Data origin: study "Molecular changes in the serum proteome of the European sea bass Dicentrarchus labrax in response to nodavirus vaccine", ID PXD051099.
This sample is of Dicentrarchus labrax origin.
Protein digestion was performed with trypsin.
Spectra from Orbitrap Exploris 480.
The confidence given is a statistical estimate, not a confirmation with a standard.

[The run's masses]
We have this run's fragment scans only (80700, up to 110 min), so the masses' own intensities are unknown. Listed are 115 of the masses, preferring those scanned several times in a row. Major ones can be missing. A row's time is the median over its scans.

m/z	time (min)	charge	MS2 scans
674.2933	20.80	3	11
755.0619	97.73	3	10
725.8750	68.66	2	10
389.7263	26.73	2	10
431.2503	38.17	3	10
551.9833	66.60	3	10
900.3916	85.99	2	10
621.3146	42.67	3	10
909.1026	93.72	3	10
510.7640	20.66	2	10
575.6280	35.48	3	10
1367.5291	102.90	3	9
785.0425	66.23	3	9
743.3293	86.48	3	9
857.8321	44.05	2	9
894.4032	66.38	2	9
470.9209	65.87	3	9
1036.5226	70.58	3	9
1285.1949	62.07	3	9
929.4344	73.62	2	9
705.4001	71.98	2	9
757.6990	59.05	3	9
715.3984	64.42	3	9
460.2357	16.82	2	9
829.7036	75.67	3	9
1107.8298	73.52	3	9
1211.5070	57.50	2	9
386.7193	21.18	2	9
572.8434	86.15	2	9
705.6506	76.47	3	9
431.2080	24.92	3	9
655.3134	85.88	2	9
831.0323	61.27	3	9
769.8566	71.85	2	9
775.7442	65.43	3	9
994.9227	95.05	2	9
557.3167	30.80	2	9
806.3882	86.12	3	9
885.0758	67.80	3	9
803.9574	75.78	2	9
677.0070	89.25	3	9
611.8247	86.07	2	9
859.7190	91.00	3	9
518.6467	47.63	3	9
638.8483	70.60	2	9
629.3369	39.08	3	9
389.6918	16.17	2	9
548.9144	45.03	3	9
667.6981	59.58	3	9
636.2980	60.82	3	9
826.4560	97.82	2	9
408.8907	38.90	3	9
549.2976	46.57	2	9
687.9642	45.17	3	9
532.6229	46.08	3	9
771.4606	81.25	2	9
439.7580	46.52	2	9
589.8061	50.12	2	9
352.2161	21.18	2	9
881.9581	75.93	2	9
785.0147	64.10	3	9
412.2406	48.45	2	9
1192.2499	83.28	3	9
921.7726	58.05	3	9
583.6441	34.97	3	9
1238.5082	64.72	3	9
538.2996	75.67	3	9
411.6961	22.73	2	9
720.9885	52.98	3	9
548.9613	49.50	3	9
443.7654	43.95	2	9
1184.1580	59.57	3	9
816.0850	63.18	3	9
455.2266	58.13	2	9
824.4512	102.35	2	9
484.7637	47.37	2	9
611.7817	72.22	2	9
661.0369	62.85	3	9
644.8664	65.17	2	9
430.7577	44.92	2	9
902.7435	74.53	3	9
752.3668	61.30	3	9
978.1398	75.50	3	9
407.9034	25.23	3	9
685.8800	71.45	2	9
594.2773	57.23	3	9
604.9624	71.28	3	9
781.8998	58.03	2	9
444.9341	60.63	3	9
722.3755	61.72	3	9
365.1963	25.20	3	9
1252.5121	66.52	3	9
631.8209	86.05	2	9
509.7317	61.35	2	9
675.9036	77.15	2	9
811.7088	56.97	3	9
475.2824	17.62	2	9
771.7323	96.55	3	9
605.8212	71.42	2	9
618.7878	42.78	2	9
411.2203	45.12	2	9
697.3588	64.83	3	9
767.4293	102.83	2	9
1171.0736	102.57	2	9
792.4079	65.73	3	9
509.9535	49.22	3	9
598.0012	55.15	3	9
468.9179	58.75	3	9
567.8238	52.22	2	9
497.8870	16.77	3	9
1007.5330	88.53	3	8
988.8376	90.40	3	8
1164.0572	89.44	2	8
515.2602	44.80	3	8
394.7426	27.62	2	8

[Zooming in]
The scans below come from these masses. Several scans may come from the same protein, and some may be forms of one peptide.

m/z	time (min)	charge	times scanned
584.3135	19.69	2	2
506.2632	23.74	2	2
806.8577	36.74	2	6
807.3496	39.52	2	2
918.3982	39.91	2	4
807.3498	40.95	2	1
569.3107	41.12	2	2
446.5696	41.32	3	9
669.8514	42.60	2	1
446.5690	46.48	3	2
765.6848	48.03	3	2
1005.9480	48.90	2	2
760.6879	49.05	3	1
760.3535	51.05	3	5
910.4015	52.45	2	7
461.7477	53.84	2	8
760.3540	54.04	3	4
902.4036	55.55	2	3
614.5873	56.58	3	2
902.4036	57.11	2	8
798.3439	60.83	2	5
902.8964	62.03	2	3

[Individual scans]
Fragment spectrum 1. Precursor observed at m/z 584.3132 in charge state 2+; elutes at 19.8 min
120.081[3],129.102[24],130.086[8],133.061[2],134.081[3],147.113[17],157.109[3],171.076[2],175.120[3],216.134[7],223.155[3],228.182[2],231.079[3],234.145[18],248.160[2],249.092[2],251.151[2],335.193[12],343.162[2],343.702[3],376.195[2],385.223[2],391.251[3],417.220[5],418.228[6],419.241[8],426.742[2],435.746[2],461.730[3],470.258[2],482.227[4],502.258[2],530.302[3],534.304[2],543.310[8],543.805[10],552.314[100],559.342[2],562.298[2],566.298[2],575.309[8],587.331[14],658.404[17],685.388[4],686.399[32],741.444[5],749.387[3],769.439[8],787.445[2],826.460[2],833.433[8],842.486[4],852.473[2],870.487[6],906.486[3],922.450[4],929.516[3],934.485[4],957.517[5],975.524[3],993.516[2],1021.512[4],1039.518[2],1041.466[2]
Fragment matches:
147.113,y1+ +K
234.145,y2+ +S
335.193,y3+ +T
749.387,y7+
419.241,b3+ +RVY
833.433,b7+
417.220,b7++
934.485,b8+ +T
1021.512,b9+ +S
129.102,y1-H2O+
130.086,y1-NH3+
216.134,y2-H2O+
993.516,y9-H2O+
502.258,b9-H2O++
228.182,a2+
906.486,a8+
575.309,precursor-H2O++
Top hit: RVYPSVMTSK (90%)
Protein: Biotinidase (A0A8C4ELY3)

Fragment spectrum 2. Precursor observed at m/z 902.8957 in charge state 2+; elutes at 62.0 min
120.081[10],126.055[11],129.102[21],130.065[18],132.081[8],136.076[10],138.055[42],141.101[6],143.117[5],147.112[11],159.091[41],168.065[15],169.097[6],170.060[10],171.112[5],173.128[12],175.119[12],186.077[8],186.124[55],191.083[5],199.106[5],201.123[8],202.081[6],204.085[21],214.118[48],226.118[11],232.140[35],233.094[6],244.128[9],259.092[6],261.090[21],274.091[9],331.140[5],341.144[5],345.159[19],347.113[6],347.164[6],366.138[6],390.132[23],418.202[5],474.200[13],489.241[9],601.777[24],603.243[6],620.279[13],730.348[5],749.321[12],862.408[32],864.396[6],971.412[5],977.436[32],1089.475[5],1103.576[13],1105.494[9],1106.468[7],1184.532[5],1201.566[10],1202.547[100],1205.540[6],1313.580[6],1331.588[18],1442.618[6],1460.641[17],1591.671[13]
Fragment matches:
175.119,y1+ +R
232.140,y2+ +G
347.164,y3+ +D
418.202,y4+ +A
489.241,y5+ +A
620.279,y6+ +M
749.321,y7+ +E
862.408,y8+ +L
977.436,y9+ +N(deam)
1105.494,y10+ +Q
1202.547,y11+ +P
601.777,y11++
1331.588,y12+ +E
1460.641,y13+ +E
1591.671,y14+ +M
214.118,b2+ +NV
345.159,b3+ +M
474.200,b4+ +E
603.243,b5+ +E
1184.532,y11-H2O+
1313.580,y12-H2O+
1442.618,y13-H2O+
186.124,a2+
226.118,PQ internal
233.094,ME-CO internal
259.092,EE internal
261.090,ME internal
341.144,PQN(deam) internal
390.132,MEE internal
Top hit: NVMEEPQN(deam)LEMAADGR (98%)
Protein: Biotinidase (A0A8C4ELY3)

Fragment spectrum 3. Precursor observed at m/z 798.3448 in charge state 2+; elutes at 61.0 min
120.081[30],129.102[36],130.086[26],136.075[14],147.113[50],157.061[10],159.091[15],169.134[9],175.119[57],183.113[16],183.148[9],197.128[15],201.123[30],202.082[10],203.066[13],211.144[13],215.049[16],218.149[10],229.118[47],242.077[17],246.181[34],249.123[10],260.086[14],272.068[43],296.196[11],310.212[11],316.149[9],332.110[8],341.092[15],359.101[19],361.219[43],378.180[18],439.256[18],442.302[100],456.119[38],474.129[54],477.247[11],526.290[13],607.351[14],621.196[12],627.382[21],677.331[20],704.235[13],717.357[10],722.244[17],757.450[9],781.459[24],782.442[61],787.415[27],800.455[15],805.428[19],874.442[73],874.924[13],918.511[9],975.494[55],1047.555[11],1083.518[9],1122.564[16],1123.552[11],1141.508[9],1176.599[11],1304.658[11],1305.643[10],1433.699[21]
Fragment matches:
147.113,y1+ +K
246.181,y2+ +V
442.302,y4+ +PV
627.382,y6+ +GQ
787.415,y7+ +C(cam)
874.442,y8+ +S
975.494,y9+ +T
1122.564,y10+ +F
215.049,b2+ +C(pyrocam)A
272.068,b3+ +G
359.101,b4+ +S
474.129,b5+ +D
621.196,b6+ +F
722.244,b7+ +T
129.102,y1-H2O+
130.086,y1-NH3+
341.092,b4-H2O+
456.119,b5-H2O+
704.235,b7-H2O+
169.134,PV-CO internal
197.128,PV internal
203.066,SD internal
242.077,GSD-H2O internal
249.123,FT internal
260.086,GSD internal
296.196,PVV internal
120.081,F immonium
Top hit: C(pyrocam)AGSDFTSC(cam)GQPVVK (75%)
Protein: Biotinidase (A0A8C4ELY3), if the peptide is right

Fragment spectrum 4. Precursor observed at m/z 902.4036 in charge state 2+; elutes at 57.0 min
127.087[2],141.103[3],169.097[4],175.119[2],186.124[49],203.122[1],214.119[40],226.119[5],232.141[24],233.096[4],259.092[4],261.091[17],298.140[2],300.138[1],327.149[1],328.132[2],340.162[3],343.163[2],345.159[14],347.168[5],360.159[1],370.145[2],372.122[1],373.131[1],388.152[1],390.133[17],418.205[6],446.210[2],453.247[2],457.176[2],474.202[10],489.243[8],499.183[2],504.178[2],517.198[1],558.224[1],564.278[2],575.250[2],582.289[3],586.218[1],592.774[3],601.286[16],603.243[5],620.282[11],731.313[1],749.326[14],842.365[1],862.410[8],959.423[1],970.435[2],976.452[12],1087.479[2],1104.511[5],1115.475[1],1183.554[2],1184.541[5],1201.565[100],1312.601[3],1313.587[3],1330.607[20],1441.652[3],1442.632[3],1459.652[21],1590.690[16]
Against scan 2, this peptide measures about 0.98 Da lighter. The peaks in common include that scan's y1+, y2+, y3+, y4+, y5+, y6+, y7+ and y8+. Moved by the same mass, divided by the ion's charge: scan 2's y9+ to 976.452, y10+ to 1104.511, y11+ to 1201.565, y11++ to 601.286, y12+ to 1330.607.
Fragment matches:
175.119,y1+ +R
232.141,y2+ +G
347.168,y3+ +D
418.205,y4+ +A
489.243,y5+ +A
620.282,y6+ +M
749.326,y7+ +E
862.410,y8+ +L
976.452,y9+ +N
1104.511,y10+ +Q
1201.565,y11+ +P
601.286,y11++
1330.607,y12+ +E
1459.652,y13+ +E
1590.690,y14+ +M
214.119,b2+ +NV
345.159,b3+ +M
474.202,b4+ +E
603.243,b5+ +E
731.313,y7-H2O+
959.423,y9-NH3+
1087.479,y10-NH3+
1183.554,y11-H2O+
592.774,y11-NH3++
1312.601,y12-H2O+
1313.587,y12-NH3+
1442.632,y13-NH3+
327.149,b3-H2O+
328.132,b3-NH3+
457.176,b4-NH3+
586.218,b5-NH3+
186.124,a2+
446.210,a4+
575.250,a5+
226.119,PQ internal
233.096,ME-CO internal
259.092,EE internal
261.091,ME internal
340.162,PQN internal
360.159,VME internal
372.122,MEE-H2O internal
390.133,MEE internal
453.247,PQNL internal
582.289,PQNLE internal
Top hit: NVMEEPQNLEMAADGR (99%)
Protein: Biotinidase (A0A8C4ELY3)

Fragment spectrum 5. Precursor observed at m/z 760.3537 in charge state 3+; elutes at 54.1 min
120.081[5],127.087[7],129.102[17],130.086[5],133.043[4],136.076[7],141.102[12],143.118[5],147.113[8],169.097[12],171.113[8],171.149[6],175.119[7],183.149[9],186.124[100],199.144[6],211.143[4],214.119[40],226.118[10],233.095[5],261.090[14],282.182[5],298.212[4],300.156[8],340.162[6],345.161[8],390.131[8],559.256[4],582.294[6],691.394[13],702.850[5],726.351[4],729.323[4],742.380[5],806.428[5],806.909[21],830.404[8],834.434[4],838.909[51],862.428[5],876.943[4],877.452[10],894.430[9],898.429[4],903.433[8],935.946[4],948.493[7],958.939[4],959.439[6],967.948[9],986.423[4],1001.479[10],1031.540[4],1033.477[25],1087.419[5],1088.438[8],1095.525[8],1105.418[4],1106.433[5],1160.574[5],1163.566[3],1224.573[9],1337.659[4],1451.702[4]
Relative to scan 4, the neutral mass is about 475.25 Da heavier. Recurring here: scan 4's b2+ and b3+. Moved by the same mass, divided by the ion's charge: scan 4's y6+ to 1095.525 (y10+ here), y7+ to 1224.573 (y11+ here), y8+ to 1337.659 (y12+ here), y9+ to 1451.702 (y13+ here), y11++ to 838.909 (y15++ here).
Fragment matches:
147.113,y1+ +K
691.394,y6+
806.428,y7+ +D
877.452,y8+ +A
948.493,y9+ +A
1095.525,y10+ +M(ox)
1224.573,y11+ +E
1337.659,y12+ +L
1451.702,y13+ +N
726.351,y13++
838.909,y15++ +PQ
903.433,y16++ +E
967.948,y17++ +E
1033.477,y18++ +M
214.119,b2+ +NV
345.161,b3+ +M
129.102,y1-H2O+
130.086,y1-NH3+
1160.574,y11-CH4SO+
806.909,y15-CH4SO++
830.404,y15-NH3++
894.430,y16-H2O++
958.939,y17-H2O++
959.439,y17-NH3++
1001.479,y18-CH4SO++
186.124,a2+
226.118,PQ internal
233.095,TM internal
261.090,ME internal
340.162,PQN internal
390.131,MEE internal
729.323,PQNLEM(ox) internal
Top hit: NVMEEPQNLEM(ox)AADGRVTMK (99%)
Protein: Biotinidase (A0A8C4ELY3)

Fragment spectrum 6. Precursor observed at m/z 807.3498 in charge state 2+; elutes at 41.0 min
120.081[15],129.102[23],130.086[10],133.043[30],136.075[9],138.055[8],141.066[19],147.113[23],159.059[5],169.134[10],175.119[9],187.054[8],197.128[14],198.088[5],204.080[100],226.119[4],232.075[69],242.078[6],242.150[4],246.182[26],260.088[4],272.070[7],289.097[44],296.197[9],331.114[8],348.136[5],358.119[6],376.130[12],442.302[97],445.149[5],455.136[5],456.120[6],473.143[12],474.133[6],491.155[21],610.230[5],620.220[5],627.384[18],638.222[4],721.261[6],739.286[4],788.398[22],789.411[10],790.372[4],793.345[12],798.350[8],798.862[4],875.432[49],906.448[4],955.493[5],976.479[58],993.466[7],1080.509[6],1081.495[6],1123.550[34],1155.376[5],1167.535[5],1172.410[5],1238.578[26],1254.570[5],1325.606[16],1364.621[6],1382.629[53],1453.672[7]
Fragment matches:
147.113,y1+ +K
246.182,y2+ +V
442.302,y4+ +PV
788.398,y7+ +C(cam)GQ(deam)
875.432,y8+ +S
976.479,y9+ +T
1123.550,y10+ +F
1238.578,y11+ +D
1325.606,y12+ +S
1382.629,y13+ +G
1453.672,y14+ +A
232.075,b2+ +C(cam)A
289.097,b3+ +G
376.130,b4+ +S
491.155,b5+ +D
638.222,b6+ +F
1172.410,b11+
129.102,y1-H2O+
130.086,y1-NH3+
1364.621,y13-H2O+
358.119,b4-H2O+
473.143,b5-H2O+
620.220,b6-H2O+
721.261,b7-H2O+
1155.376,b11-NH3+
133.043,a1+
204.080,a2+
348.136,a4+
610.230,a6+
798.350,precursor-H2O++
169.134,PV-CO internal
197.128,PV internal
242.078,GSD-H2O internal
260.088,GSD internal
296.197,PVV internal
120.081,F immonium
Top hit: C(cam)AGSDFTSC(cam)GQ(deam)PVVK (95%)
Protein: Biotinidase (A0A8C4ELY3)

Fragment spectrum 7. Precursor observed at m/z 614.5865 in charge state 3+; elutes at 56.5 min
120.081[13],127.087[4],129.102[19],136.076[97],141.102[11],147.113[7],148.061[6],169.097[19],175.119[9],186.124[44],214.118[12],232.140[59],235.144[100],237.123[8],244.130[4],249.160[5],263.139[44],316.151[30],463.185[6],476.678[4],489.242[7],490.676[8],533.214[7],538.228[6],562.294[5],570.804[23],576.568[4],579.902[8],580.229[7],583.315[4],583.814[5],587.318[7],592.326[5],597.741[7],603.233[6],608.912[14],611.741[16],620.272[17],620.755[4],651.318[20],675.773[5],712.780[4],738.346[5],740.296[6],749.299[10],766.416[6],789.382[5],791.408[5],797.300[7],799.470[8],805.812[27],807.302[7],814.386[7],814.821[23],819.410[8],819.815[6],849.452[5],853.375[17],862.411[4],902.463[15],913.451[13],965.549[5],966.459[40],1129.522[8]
Fragment matches:
175.119,y1+ +R
232.140,y2+ +G
489.242,y5+ +AAD
862.411,y8+ +LEM
749.299,y13++
814.821,y14++ +M
214.118,b2+ +NV
675.773,y12-H2O++
740.296,y13-H2O++
805.812,y14-H2O++
186.124,a2+
608.912,precursor-NH3+++
Top hit: NVMEEPQNLEMAADGR plus a calcium ion in place of two protons (+37.947 Da), site not determined (40%)
Protein: Biotinidase (A0A8C4ELY3), if the peptide is right

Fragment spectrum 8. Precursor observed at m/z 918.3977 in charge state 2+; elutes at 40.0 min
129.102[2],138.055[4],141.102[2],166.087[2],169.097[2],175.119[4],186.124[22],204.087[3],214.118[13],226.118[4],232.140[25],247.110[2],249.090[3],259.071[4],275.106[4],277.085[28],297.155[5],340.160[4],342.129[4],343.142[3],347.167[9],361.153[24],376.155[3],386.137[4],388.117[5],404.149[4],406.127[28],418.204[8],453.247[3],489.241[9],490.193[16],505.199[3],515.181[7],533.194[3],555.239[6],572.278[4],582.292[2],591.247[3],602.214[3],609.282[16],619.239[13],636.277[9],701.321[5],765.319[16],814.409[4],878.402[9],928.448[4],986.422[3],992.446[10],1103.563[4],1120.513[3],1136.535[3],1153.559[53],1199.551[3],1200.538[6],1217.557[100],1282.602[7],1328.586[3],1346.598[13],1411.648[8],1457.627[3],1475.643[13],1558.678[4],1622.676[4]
Relative to scan 4, the neutral mass is about 31.99 Da heavier. The peaks in common include that scan's b2+, y1+, y2+, y3+, y4+ and y5+. Shifted by that mass: scan 4's y14+ to 1622.676.
Fragment matches:
175.119,y1+ +R
232.140,y2+ +G
347.167,y3+ +D
418.204,y4+ +A
489.241,y5+ +A
636.277,y6+ +M(ox)
765.319,y7+ +E
878.402,y8+ +L
992.446,y9+ +N
1120.513,y10+ +Q
1217.557,y11+ +P
609.282,y11++
1346.598,y12+ +E
1475.643,y13+ +E
1622.676,y14+ +M(ox)
214.118,b2+ +NV
361.153,b3+ +M(ox)
490.193,b4+ +E
619.239,b5+ +E
572.278,y6-CH4SO+
701.321,y7-CH4SO+
814.409,y8-CH4SO+
928.448,y9-CH4SO+
1153.559,y11-CH4SO+
1199.551,y11-H2O+
1282.602,y12-CH4SO+
1328.586,y12-H2O+
1411.648,y13-CH4SO+
1457.627,y13-H2O+
1558.678,y14-CH4SO+
297.155,b3-CH4SO+
343.142,b3-H2O+
555.239,b5-CH4SO+
602.214,b5-NH3+
186.124,a2+
591.247,a5+
226.118,PQ internal
247.110,VM(ox) internal
249.090,M(ox)E-CO internal
277.085,M(ox)E internal
340.160,PQN internal
376.155,VM(ox)E internal
388.117,M(ox)EE-H2O internal
406.127,M(ox)EE internal
453.247,PQNL internal
505.199,VM(ox)EE internal
582.292,PQNLE internal
Top hit: NVM(ox)EEPQNLEM(ox)AADGR (99%)
Protein: Biotinidase (A0A8C4ELY3)

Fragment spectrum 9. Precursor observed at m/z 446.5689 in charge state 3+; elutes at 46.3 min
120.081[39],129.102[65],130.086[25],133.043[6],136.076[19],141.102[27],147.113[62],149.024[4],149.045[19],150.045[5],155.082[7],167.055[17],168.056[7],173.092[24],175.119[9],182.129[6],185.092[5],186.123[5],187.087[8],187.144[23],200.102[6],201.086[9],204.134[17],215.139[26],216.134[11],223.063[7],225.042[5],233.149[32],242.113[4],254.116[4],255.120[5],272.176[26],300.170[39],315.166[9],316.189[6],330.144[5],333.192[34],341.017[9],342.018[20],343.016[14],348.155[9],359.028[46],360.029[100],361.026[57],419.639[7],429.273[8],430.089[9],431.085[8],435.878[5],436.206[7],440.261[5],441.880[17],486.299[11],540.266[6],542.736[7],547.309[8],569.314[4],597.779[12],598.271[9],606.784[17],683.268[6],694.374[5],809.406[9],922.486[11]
Fragment matches:
147.113,y1+ +K
204.134,y2+ +G
547.309,y5+ +TLE
694.374,y6+ +F
809.406,y7+ +D
922.486,y8+ +I
569.314,y10++ +SK
201.086,b2+ +AE
129.102,y1-H2O+
130.086,y1-NH3+
186.123,y2-H2O+
315.166,y3-H2O+
173.092,a2+
120.081,F immonium
Top hit: AESKIDFTLEGK (99%)
Protein: Biotinidase (A0A8C4ELY3)

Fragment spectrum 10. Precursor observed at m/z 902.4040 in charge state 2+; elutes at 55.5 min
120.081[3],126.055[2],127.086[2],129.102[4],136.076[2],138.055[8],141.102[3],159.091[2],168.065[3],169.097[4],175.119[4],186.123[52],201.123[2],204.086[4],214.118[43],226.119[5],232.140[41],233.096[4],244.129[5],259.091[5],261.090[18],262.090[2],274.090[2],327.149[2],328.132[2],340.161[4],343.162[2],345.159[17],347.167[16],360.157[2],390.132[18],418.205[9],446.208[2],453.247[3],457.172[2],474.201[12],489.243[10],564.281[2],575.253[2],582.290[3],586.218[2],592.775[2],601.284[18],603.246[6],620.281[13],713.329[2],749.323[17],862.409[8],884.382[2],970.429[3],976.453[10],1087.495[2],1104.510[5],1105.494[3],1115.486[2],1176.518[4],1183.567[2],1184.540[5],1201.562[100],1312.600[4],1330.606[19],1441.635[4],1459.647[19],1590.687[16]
The same precursor as scan 4. Shared peaks include scan 4's y8+, y9+, y10+, y11+, y11++, y12+, y13+ and y14+.
Fragment matches:
175.119,y1+ +R
232.140,y2+ +G
347.167,y3+ +D
418.205,y4+ +A
489.243,y5+ +A
620.281,y6+ +M
749.323,y7+ +E
862.409,y8+ +L
976.453,y9+ +N
1104.510,y10+ +Q
1201.562,y11+ +P
601.284,y11++
1330.606,y12+ +E
1459.647,y13+ +E
1590.687,y14+ +M
214.118,b2+ +NV
345.159,b3+ +M
474.201,b4+ +E
603.246,b5+ +E
592.775,y11-NH3++
1312.600,y12-H2O+
1441.635,y13-H2O+
327.149,b3-H2O+
328.132,b3-NH3+
457.172,b4-NH3+
586.218,b5-NH3+
186.123,a2+
446.208,a4+
575.253,a5+
226.119,PQ internal
233.096,ME-CO internal
259.091,EE internal
261.090,ME internal
340.161,PQN internal
360.157,VME internal
390.132,MEE internal
453.247,PQNL internal
582.290,PQNLE internal
713.329,PQNLEM internal
Top hit: NVMEEPQNLEMAADGR (99%)
Protein: Biotinidase (A0A8C4ELY3)

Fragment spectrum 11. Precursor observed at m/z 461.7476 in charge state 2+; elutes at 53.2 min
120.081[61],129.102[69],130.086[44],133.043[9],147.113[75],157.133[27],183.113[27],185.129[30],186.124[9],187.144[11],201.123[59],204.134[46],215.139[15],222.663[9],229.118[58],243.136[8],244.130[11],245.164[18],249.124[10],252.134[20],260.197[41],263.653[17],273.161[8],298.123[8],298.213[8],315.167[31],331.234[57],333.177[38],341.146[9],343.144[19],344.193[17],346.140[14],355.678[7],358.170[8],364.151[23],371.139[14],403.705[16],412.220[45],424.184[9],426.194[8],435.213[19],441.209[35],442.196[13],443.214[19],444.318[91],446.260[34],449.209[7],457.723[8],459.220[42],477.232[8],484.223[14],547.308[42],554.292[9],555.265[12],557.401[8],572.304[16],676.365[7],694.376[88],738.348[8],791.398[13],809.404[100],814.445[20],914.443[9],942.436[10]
Compared with scan 9, the neutral mass is about 415.20 Da lighter. Shared peaks include scan 9's y1+, y2+, y5+, y6+ and y7+.
Fragment matches:
147.113,y1+ +K
204.134,y2+ +G
333.177,y3+ +E
446.260,y4+ +L
547.308,y5+ +T
694.376,y6+ +F
809.404,y7+ +D
229.118,b2+ +ID
477.232,b4+ +FT
129.102,y1-H2O+
130.086,y1-NH3+
186.124,y2-H2O+
315.167,y3-H2O+
676.365,y6-H2O+
791.398,y7-H2O+
459.220,b4-H2O+
572.304,b5-H2O+
201.123,a2+
187.144,TL-CO internal
215.139,TL internal
249.124,FT internal
346.140,DFT-H2O internal
364.151,DFT internal
120.081,F immonium
Top hit: IDFTLEGK (99%)
Protein: Biotinidase (A0A8C4ELY3)

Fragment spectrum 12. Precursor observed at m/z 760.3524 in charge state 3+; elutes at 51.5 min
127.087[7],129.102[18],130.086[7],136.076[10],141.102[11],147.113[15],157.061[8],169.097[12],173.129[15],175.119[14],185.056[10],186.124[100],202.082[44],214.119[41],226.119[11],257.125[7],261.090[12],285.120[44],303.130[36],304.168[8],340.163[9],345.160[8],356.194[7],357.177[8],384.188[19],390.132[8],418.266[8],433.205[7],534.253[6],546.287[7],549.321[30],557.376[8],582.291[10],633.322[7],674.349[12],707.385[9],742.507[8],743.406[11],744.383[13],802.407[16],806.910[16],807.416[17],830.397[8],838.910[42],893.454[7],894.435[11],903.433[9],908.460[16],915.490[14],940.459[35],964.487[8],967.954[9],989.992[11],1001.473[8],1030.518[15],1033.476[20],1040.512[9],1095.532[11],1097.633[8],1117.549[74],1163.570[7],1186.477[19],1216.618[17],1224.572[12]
Same precursor as scan 5, but 3 min earlier. A modification may sit on another residue here, which would move the fragments between the two sites. Recurring here: that scan's b3+, y1+, y10+, y11+, y15++, y16++, y17++ and y18++.
Fragment matches:
147.113,y1+ +K
707.385,y6+
893.454,y8+ +AD
964.487,y9+ +A
1095.532,y10+ +M
1224.572,y11+ +E
838.910,y15++
903.433,y16++ +E
967.954,y17++ +E
1033.476,y18++ +M
214.119,b2+ +NV
345.160,b3+ +M
129.102,y1-H2O+
130.086,y1-NH3+
806.910,y15-CH4SO++
830.397,y15-NH3++
1001.473,y18-CH4SO++
186.124,a2+
340.163,PQN internal
356.194,QNL internal
357.177,NLE internal
390.132,MEE internal
582.291,PQNLE internal
807.416,y15-CH4SO++ isotope
Top hit: NVMEEPQNLEMAADGRVTM(ox)K (99%)
Protein: Biotinidase (A0A8C4ELY3)
Looks chimeric with: SNTVSDLQQLEER, 2+, precursor 759.87. Ions: y1+ 175.119, b2+ 202.082, b3+ 303.130, y3+ 433.205, y4+ 546.287, y5+ 674.349, y6+ 802.407, y7+ 915.490, y8+ 1030.518, y9+ 1117.549, y10+ 1216.618

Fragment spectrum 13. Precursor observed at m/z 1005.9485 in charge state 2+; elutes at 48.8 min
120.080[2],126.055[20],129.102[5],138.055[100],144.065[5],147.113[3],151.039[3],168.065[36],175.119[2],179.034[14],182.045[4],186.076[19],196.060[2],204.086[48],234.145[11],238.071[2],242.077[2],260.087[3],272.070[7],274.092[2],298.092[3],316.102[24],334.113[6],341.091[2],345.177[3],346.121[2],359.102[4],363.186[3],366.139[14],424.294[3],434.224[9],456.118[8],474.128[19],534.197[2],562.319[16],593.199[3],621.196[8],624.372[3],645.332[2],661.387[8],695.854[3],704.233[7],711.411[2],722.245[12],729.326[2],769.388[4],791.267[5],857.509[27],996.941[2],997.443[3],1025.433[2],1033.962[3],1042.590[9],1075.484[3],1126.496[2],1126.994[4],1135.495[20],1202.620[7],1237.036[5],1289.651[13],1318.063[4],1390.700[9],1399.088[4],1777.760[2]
Fragment matches:
147.113,y1+ +K
234.145,y2+ +S
363.186,y3+ +E
434.224,y4+ +A
562.319,y5+ +K
661.387,y6+ +V
857.509,y8+ +PV
1042.590,y10+ +GQ
1202.620,y11+ +C(cam)
1289.651,y12+ +S
645.332,y12++
1390.700,y13+ +T
695.854,y13++
769.388,y14++ +F
272.070,b3+ +C(pyrocam)AG
359.102,b4+ +S
474.128,b5+ +D
621.196,b6+ +F
722.245,b7+ +T
1777.760,b17+
129.102,y1-H2O+
345.177,y3-H2O+
341.091,b4-H2O+
456.118,b5-H2O+
704.233,b7-H2O+
791.267,b8-H2O+
593.199,a6+
996.941,precursor-H2O++
997.443,precursor-NH3++
242.077,GSD-H2O internal
260.087,GSD internal
424.294,PVVK internal
624.372,PVVKAE internal
120.080,F immonium
Top hit: C(pyrocam)AGSDFTSC(cam)GQPVVKAESK (70%)
Protein: Biotinidase (A0A8C4ELY3), if the peptide is right

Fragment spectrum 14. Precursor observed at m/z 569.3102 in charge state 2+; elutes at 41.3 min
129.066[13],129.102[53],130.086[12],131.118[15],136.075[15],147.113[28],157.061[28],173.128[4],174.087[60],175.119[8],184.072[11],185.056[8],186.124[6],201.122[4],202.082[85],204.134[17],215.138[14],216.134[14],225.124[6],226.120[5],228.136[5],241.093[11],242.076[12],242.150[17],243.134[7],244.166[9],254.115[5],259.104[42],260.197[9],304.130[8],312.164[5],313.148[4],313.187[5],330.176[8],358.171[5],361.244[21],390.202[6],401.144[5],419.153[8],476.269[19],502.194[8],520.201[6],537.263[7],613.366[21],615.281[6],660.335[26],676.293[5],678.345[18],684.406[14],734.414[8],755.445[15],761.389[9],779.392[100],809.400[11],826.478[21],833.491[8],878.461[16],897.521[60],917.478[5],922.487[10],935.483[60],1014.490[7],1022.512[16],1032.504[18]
Against scan 9, this peptide measures about 200.08 Da lighter. Shared peaks include that scan's y1+, y2+, y7+ and y8+.
Fragment matches:
147.113,y1+ +K
204.134,y2+ +G
809.400,y7+
922.487,y8+ +I
216.134,b2+ +SK
129.102,y1-H2O+
130.086,y1-NH3+
186.124,y2-H2O+
Top hit: SKIDFTLEGK (70%)
Protein: Biotinidase (A0A8C4ELY3), if the peptide is right

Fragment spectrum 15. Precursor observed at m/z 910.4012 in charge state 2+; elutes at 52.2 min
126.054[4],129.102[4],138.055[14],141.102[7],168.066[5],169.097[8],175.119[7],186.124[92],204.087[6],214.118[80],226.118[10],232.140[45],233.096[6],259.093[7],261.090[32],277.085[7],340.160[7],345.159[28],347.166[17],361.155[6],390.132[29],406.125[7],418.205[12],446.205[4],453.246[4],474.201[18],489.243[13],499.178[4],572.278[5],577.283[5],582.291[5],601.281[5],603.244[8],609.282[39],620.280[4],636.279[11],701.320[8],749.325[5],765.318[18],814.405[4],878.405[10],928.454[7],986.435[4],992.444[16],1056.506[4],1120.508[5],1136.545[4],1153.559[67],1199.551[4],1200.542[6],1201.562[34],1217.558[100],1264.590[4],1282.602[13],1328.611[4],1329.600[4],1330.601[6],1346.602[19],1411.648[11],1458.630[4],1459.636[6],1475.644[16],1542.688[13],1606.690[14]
Against scan 8, this peptide measures about 15.99 Da lighter. The peaks in common include that scan's y7+, y8+, y9+, y10+, y11+, y11++, y12+ and y13+. Moved by the same mass: scan 8's b3+ to 345.159, b4+ to 474.201, b5+ to 603.244, y14+ to 1606.690.
Fragment matches:
175.119,y1+ +R
232.140,y2+ +G
347.166,y3+ +D
418.205,y4+ +A
489.243,y5+ +A
636.279,y6+ +M(ox)
765.318,y7+ +E
878.405,y8+ +L
992.444,y9+ +N
1120.508,y10+ +Q
1217.558,y11+ +P
609.282,y11++
1346.602,y12+ +E
1475.644,y13+ +E
1606.690,y14+ +M
214.118,b2+ +NV
345.159,b3+ +M
474.201,b4+ +E
603.244,b5+ +E
572.278,y6-CH4SO+
701.320,y7-CH4SO+
814.405,y8-CH4SO+
928.454,y9-CH4SO+
1056.506,y10-CH4SO+
1153.559,y11-CH4SO+
1199.551,y11-H2O+
577.283,y11-CH4SO++
1282.602,y12-CH4SO+
1411.648,y13-CH4SO+
1542.688,y14-CH4SO+
186.124,a2+
446.205,a4+
226.118,PQ internal
233.096,ME-CO internal
259.093,EE internal
261.090,ME internal
277.085,EM(ox) internal
340.160,PQN internal
390.132,MEE internal
453.246,PQNL internal
582.291,PQNLE internal
Top hit: NVMEEPQNLEM(ox)AADGR (99%)
Protein: Biotinidase (A0A8C4ELY3)

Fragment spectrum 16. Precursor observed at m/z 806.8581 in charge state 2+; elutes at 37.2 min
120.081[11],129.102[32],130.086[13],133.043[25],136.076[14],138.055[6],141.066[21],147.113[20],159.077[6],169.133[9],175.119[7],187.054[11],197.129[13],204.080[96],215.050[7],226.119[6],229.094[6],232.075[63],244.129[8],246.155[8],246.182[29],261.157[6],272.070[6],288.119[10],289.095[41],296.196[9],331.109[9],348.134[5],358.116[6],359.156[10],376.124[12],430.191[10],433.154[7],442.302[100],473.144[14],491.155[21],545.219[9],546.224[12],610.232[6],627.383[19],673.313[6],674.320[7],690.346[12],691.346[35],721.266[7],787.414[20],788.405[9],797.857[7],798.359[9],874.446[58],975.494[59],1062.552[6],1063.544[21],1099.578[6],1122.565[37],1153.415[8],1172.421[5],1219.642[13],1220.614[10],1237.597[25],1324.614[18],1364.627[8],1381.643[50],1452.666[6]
Relative to scan 6, the neutral mass is about 0.98 Da lighter. The peaks in common include scan 6's b2+, b3+, b4+, b5+, y1+, y2+ and y4+. Shifted by that mass: scan 6's y7+ to 787.414, y8+ to 874.446, y9+ to 975.494, y10+ to 1122.565, y11+ to 1237.597.
Fragment matches:
147.113,y1+ +K
246.182,y2+ +V
442.302,y4+ +PV
627.383,y6+ +GQ
787.414,y7+ +C(cam)
874.446,y8+ +S
975.494,y9+ +T
1122.565,y10+ +F
1237.597,y11+ +D
1324.614,y12+ +S
1381.643,y13+ +G
1452.666,y14+ +A
232.075,b2+ +C(cam)A
289.095,b3+ +G
376.124,b4+ +S
491.155,b5+ +D
129.102,y1-H2O+
130.086,y1-NH3+
1364.627,y13-NH3+
358.116,b4-H2O+
473.144,b5-H2O+
721.266,b7-H2O+
133.043,a1+
204.080,a2+
348.134,a4+
797.857,precursor-H2O++
169.133,PV-CO internal
197.129,PV internal
226.119,QP internal
296.196,PVV internal
433.154,SC(cam)GQ internal
120.081,F immonium
798.359,precursor-H2O++ isotope
Top hit: C(cam)AGSDFTSC(cam)GQPVVK (99%)
Protein: Biotinidase (A0A8C4ELY3)

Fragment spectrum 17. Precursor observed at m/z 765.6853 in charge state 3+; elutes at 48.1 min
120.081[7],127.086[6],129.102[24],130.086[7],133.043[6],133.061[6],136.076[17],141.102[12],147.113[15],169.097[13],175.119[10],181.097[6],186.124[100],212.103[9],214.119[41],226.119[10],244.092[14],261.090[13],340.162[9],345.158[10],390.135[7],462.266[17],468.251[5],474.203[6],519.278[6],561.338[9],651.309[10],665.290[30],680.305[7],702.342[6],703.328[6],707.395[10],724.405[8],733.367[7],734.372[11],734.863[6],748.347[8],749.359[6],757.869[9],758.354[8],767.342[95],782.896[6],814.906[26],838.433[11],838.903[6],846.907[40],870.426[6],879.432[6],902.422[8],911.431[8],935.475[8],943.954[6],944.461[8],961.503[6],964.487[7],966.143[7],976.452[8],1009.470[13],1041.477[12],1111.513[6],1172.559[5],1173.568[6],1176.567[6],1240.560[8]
Against scan 5, the neutral mass is about 15.99 Da heavier. The peaks in common include scan 5's b2+, b3+ and y1+. Shifted by that mass, divided by the ion's charge: that scan's y6+ to 707.395, y9+ to 964.487, y10+ to 1111.513, y11+ to 1240.560, y15++ to 846.907.
Fragment matches:
147.113,y1+ +K
707.395,y6+
964.487,y9+ +AAD
1111.513,y10+ +M(ox)
1240.560,y11+ +E
846.907,y15++
911.431,y16++ +E
1041.477,y18++ +ME
214.119,b2+ +NV
345.158,b3+ +M
474.203,b4+ +E
129.102,y1-H2O+
130.086,y1-NH3+
1176.567,y11-CH4SO+
814.906,y15-CH4SO++
879.432,y16-CH4SO++
902.422,y16-H2O++
1009.470,y18-CH4SO++
186.124,a2+
244.092,ADG internal
340.162,PQN internal
390.135,MEE internal
Top hit: NVMEEPQNLEM(ox)AADGRVTM(ox)K (90%)
Protein: Biotinidase (A0A8C4ELY3)

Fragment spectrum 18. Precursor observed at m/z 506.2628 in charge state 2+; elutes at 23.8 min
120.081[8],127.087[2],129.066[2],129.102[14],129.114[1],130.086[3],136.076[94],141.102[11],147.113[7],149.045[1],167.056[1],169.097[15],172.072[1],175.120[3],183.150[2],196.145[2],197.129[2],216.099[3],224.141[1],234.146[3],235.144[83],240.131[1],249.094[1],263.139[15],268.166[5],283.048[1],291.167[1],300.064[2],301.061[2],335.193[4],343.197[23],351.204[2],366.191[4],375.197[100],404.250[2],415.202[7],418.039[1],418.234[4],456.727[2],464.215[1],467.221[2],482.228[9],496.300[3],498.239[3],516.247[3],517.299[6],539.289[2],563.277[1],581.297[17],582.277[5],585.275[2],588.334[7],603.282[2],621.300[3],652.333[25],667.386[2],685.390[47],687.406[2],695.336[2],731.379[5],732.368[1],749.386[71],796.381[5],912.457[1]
Compared with scan 1, the neutral mass is about 156.10 Da lighter. Recurring here: scan 1's y1+, y2+, y3+ and y7+. Shifted by that mass: scan 1's b3+ to 263.139 (b2+ here).
Fragment matches:
147.113,y1+ +K
234.146,y2+ +S
335.193,y3+ +T
652.333,y6+ +SVM
749.386,y7+ +P
375.197,y7++
912.457,y8+ +Y
456.727,y8++
263.139,b2+ +VY
129.102,y1-H2O+
130.086,y1-NH3+
731.379,y7-H2O+
366.191,y7-H2O++
235.144,a2+
415.202,PSVM internal
516.247,PSVMT internal
603.282,PSVMTS internal
136.076,Y immonium
Top hit: VYPSVMTSK (99%)
Protein: Biotinidase (A0A8C4ELY3)

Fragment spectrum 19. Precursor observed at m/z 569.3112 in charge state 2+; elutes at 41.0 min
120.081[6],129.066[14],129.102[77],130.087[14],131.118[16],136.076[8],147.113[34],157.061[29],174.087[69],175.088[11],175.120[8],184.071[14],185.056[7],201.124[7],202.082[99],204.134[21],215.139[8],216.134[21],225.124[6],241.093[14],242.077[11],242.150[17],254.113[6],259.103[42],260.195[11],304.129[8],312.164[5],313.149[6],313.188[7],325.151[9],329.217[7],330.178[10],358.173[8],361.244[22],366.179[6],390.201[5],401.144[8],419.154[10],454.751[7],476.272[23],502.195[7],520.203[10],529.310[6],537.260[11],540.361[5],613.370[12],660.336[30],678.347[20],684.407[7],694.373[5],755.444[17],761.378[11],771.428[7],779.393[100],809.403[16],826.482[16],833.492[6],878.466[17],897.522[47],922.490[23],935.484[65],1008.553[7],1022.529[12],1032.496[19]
Against scan 9, the neutral mass is about 200.08 Da lighter. Shared peaks include that scan's y1+, y2+, y6+, y7+ and y8+.
Fragment matches:
147.113,y1+ +K
204.134,y2+ +G
694.373,y6+
809.403,y7+ +D
922.490,y8+ +I
216.134,b2+ +SK
329.217,b3+ +I
129.102,y1-H2O+
130.087,y1-NH3+
120.081,F immonium
Top hit: SKIDFTLEGK (80%)
Protein: Biotinidase (A0A8C4ELY3), if the peptide is right

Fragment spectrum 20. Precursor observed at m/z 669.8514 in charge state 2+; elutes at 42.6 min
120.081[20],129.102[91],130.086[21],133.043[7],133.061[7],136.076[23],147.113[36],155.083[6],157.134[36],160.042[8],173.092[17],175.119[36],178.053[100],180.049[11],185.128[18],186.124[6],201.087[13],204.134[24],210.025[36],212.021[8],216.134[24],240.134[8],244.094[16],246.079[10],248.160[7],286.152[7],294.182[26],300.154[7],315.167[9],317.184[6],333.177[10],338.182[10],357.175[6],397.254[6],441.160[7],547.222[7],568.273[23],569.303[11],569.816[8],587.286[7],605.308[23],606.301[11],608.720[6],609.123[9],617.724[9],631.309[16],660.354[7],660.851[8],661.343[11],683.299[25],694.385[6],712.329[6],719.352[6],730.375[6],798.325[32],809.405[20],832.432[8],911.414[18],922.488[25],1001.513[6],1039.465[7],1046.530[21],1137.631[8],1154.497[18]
Fragment matches:
147.113,y1+ +K
204.134,y2+ +G
333.177,y3+ +E
809.405,y7+
922.488,y8+ +I
201.087,b2+ +AE
129.102,y1-H2O+
130.086,y1-NH3+
186.124,y2-H2O+
315.167,y3-H2O+
173.092,a2+
300.154,LEG internal
120.081,F immonium
Top hit: AESKIDFTLEGK isolated at M+1 (99%)
Protein: Biotinidase (A0A8C4ELY3)

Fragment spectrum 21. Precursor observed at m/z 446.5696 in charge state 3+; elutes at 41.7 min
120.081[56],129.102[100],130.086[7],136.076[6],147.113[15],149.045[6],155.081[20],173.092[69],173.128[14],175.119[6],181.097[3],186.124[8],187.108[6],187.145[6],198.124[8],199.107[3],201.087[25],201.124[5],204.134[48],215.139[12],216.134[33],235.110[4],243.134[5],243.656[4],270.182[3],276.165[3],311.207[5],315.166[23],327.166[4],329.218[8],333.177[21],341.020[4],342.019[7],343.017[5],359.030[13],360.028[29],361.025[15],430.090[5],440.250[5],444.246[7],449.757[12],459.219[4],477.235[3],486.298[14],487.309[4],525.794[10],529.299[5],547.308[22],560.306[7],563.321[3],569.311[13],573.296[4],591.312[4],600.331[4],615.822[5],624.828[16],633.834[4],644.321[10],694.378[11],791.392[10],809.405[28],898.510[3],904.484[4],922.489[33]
Same precursor as scan 9, but 5 min earlier. The peaks in common include that scan's b2+, y1+, y2+, y5+, y6+, y7+, y8+ and y10++.
Fragment matches:
147.113,y1+ +K
204.134,y2+ +G
333.177,y3+ +E
547.308,y5+ +TL
694.378,y6+ +F
809.405,y7+ +D
922.489,y8+ +I
525.794,y9++ +K
569.311,y10++ +S
633.834,y11++ +E
201.087,b2+ +AE
529.299,b5+ +SKI
644.321,b6+ +D
791.392,b7+ +F
129.102,y1-H2O+
130.086,y1-NH3+
186.124,y2-H2O+
187.108,y2-NH3+
315.166,y3-H2O+
904.484,y8-H2O+
560.306,y10-H2O++
624.828,y11-H2O++
173.092,a2+
187.145,TL-CO internal
198.124,SK-H2O internal
215.139,TL internal
216.134,SK internal
243.134,LE internal
311.207,SKI-H2O internal
329.218,SKI internal
444.246,SKID internal
477.235,IDFT internal
120.081,F immonium
Top hit: AESKIDFTLEGK (99%)
Protein: Biotinidase (A0A8C4ELY3)

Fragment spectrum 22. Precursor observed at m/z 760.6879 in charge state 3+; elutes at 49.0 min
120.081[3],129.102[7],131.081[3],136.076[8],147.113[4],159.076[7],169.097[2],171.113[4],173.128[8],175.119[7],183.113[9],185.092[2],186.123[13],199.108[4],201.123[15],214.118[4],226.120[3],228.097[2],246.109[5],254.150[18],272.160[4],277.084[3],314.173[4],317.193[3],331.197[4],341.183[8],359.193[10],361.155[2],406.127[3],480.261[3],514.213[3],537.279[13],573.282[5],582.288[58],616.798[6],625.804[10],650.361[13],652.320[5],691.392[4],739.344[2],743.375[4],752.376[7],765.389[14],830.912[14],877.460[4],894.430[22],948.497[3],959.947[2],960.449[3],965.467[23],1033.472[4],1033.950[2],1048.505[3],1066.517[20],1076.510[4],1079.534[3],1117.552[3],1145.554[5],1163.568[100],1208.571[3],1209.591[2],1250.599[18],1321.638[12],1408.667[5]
Fragment matches:
147.113,y1+ +K
691.392,y6+
877.460,y8+ +AD
948.497,y9+ +A
1079.534,y10+ +M
1208.571,y11+ +E
830.912,y15++
959.947,y17++ +EE
1033.472,y18++ +M(ox)
214.118,b2+ +NV
361.155,b3+ +M(ox)
129.102,y1-H2O+
652.320,y12-H2O++
186.123,a2+
960.449,y17++ isotope
Top hit: NVM(ox)EEPQNLEMAADGRVTMK isolated at M+1 (90%)
Protein: Biotinidase (A0A8C4ELY3)

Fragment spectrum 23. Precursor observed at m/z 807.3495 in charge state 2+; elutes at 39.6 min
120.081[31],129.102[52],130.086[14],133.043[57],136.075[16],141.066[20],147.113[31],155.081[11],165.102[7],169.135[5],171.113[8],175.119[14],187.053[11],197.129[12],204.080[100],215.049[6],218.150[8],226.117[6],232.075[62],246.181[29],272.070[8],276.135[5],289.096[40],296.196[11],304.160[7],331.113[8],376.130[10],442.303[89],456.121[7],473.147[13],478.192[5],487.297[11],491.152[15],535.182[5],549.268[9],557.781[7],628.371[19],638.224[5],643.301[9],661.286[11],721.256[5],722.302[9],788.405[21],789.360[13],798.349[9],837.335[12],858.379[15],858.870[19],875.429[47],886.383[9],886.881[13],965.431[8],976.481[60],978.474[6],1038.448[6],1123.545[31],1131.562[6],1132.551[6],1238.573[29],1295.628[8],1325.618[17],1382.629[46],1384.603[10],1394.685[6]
The same precursor as scan 6. The peaks in common include that scan's y4+, y7+, y8+, y9+, y10+, y11+, y12+ and y13+.
Fragment matches:
147.113,y1+ +K
246.181,y2+ +V
442.303,y4+ +PV
628.371,y6+ +GQ(deam)
788.405,y7+ +C(cam)
875.429,y8+ +S
976.481,y9+ +T
1123.545,y10+ +F
1238.573,y11+ +D
1325.618,y12+ +S
1382.629,y13+ +G
232.075,b2+ +C(cam)A
289.096,b3+ +G
376.130,b4+ +S
491.152,b5+ +D
638.224,b6+ +F
129.102,y1-H2O+
130.086,y1-NH3+
473.147,b5-H2O+
721.256,b7-H2O+
133.043,a1+
204.080,a2+
798.349,precursor-H2O++
169.135,PV-CO internal
197.129,PV internal
296.196,PVV internal
120.081,F immonium
Top hit: C(cam)AGSDFTSC(cam)GQ(deam)PVVK (98%)
Protein: Biotinidase (A0A8C4ELY3)

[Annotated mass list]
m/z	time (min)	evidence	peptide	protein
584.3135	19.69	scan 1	RVYPSVMTSK	Biotinidase (A0A8C4ELY3)
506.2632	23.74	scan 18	VYPSVMTSK	Biotinidase (A0A8C4ELY3)
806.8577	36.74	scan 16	C(cam)AGSDFTSC(cam)GQPVVK	Biotinidase (A0A8C4ELY3)
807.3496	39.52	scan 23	C(cam)AGSDFTSC(cam)GQ(deam)PVVK	Biotinidase (A0A8C4ELY3)
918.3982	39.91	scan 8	NVM(ox)EEPQNLEM(ox)AADGR	Biotinidase (A0A8C4ELY3)
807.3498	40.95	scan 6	C(cam)AGSDFTSC(cam)GQ(deam)PVVK	Biotinidase (A0A8C4ELY3)
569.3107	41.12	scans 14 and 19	SKIDFTLEGK (uncertain)	Biotinidase (A0A8C4ELY3), if the peptide is right
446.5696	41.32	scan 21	AESKIDFTLEGK	Biotinidase (A0A8C4ELY3)
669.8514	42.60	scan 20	AESKIDFTLEGK isolated at M+1	Biotinidase (A0A8C4ELY3)
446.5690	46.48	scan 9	AESKIDFTLEGK	Biotinidase (A0A8C4ELY3)
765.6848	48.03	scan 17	NVMEEPQNLEM(ox)AADGRVTM(ox)K	Biotinidase (A0A8C4ELY3)
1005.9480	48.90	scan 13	C(pyrocam)AGSDFTSC(cam)GQPVVKAESK (uncertain)	Biotinidase (A0A8C4ELY3), if the peptide is right
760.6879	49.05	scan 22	NVM(ox)EEPQNLEMAADGRVTMK isolated at M+1	Biotinidase (A0A8C4ELY3)
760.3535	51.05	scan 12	NVMEEPQNLEMAADGRVTM(ox)K	Biotinidase (A0A8C4ELY3)
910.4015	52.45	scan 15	NVMEEPQNLEM(ox)AADGR	Biotinidase (A0A8C4ELY3)
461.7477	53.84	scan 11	IDFTLEGK	Biotinidase (A0A8C4ELY3)
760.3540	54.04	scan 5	NVMEEPQNLEM(ox)AADGRVTMK	Biotinidase (A0A8C4ELY3)
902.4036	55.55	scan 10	NVMEEPQNLEMAADGR	Biotinidase (A0A8C4ELY3)
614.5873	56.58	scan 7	NVMEEPQNLEMAADGR, carrying a calcium ion in place of two protons (+37.947 Da) at an undetermined site (only a guess)	Biotinidase (A0A8C4ELY3), if the peptide is right
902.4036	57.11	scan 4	NVMEEPQNLEMAADGR	Biotinidase (A0A8C4ELY3)
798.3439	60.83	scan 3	C(pyrocam)AGSDFTSC(cam)GQPVVK (uncertain)	Biotinidase (A0A8C4ELY3), if the peptide is right
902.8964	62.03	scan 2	NVMEEPQN(deam)LEMAADGR	Biotinidase (A0A8C4ELY3)

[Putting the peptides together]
- Scans 1, 2, 4, 5, 6, 8, 9, 10, 11, 12, 15, 16, 17, 18, 20, 21, 22 and 23: 7 peptides of Biotinidase (A0A8C4ELY3). These scans cover residues 450-476 and 481-510 of its 537 residues. Scans 3, 7, 13, 14 and 19 may belong here too.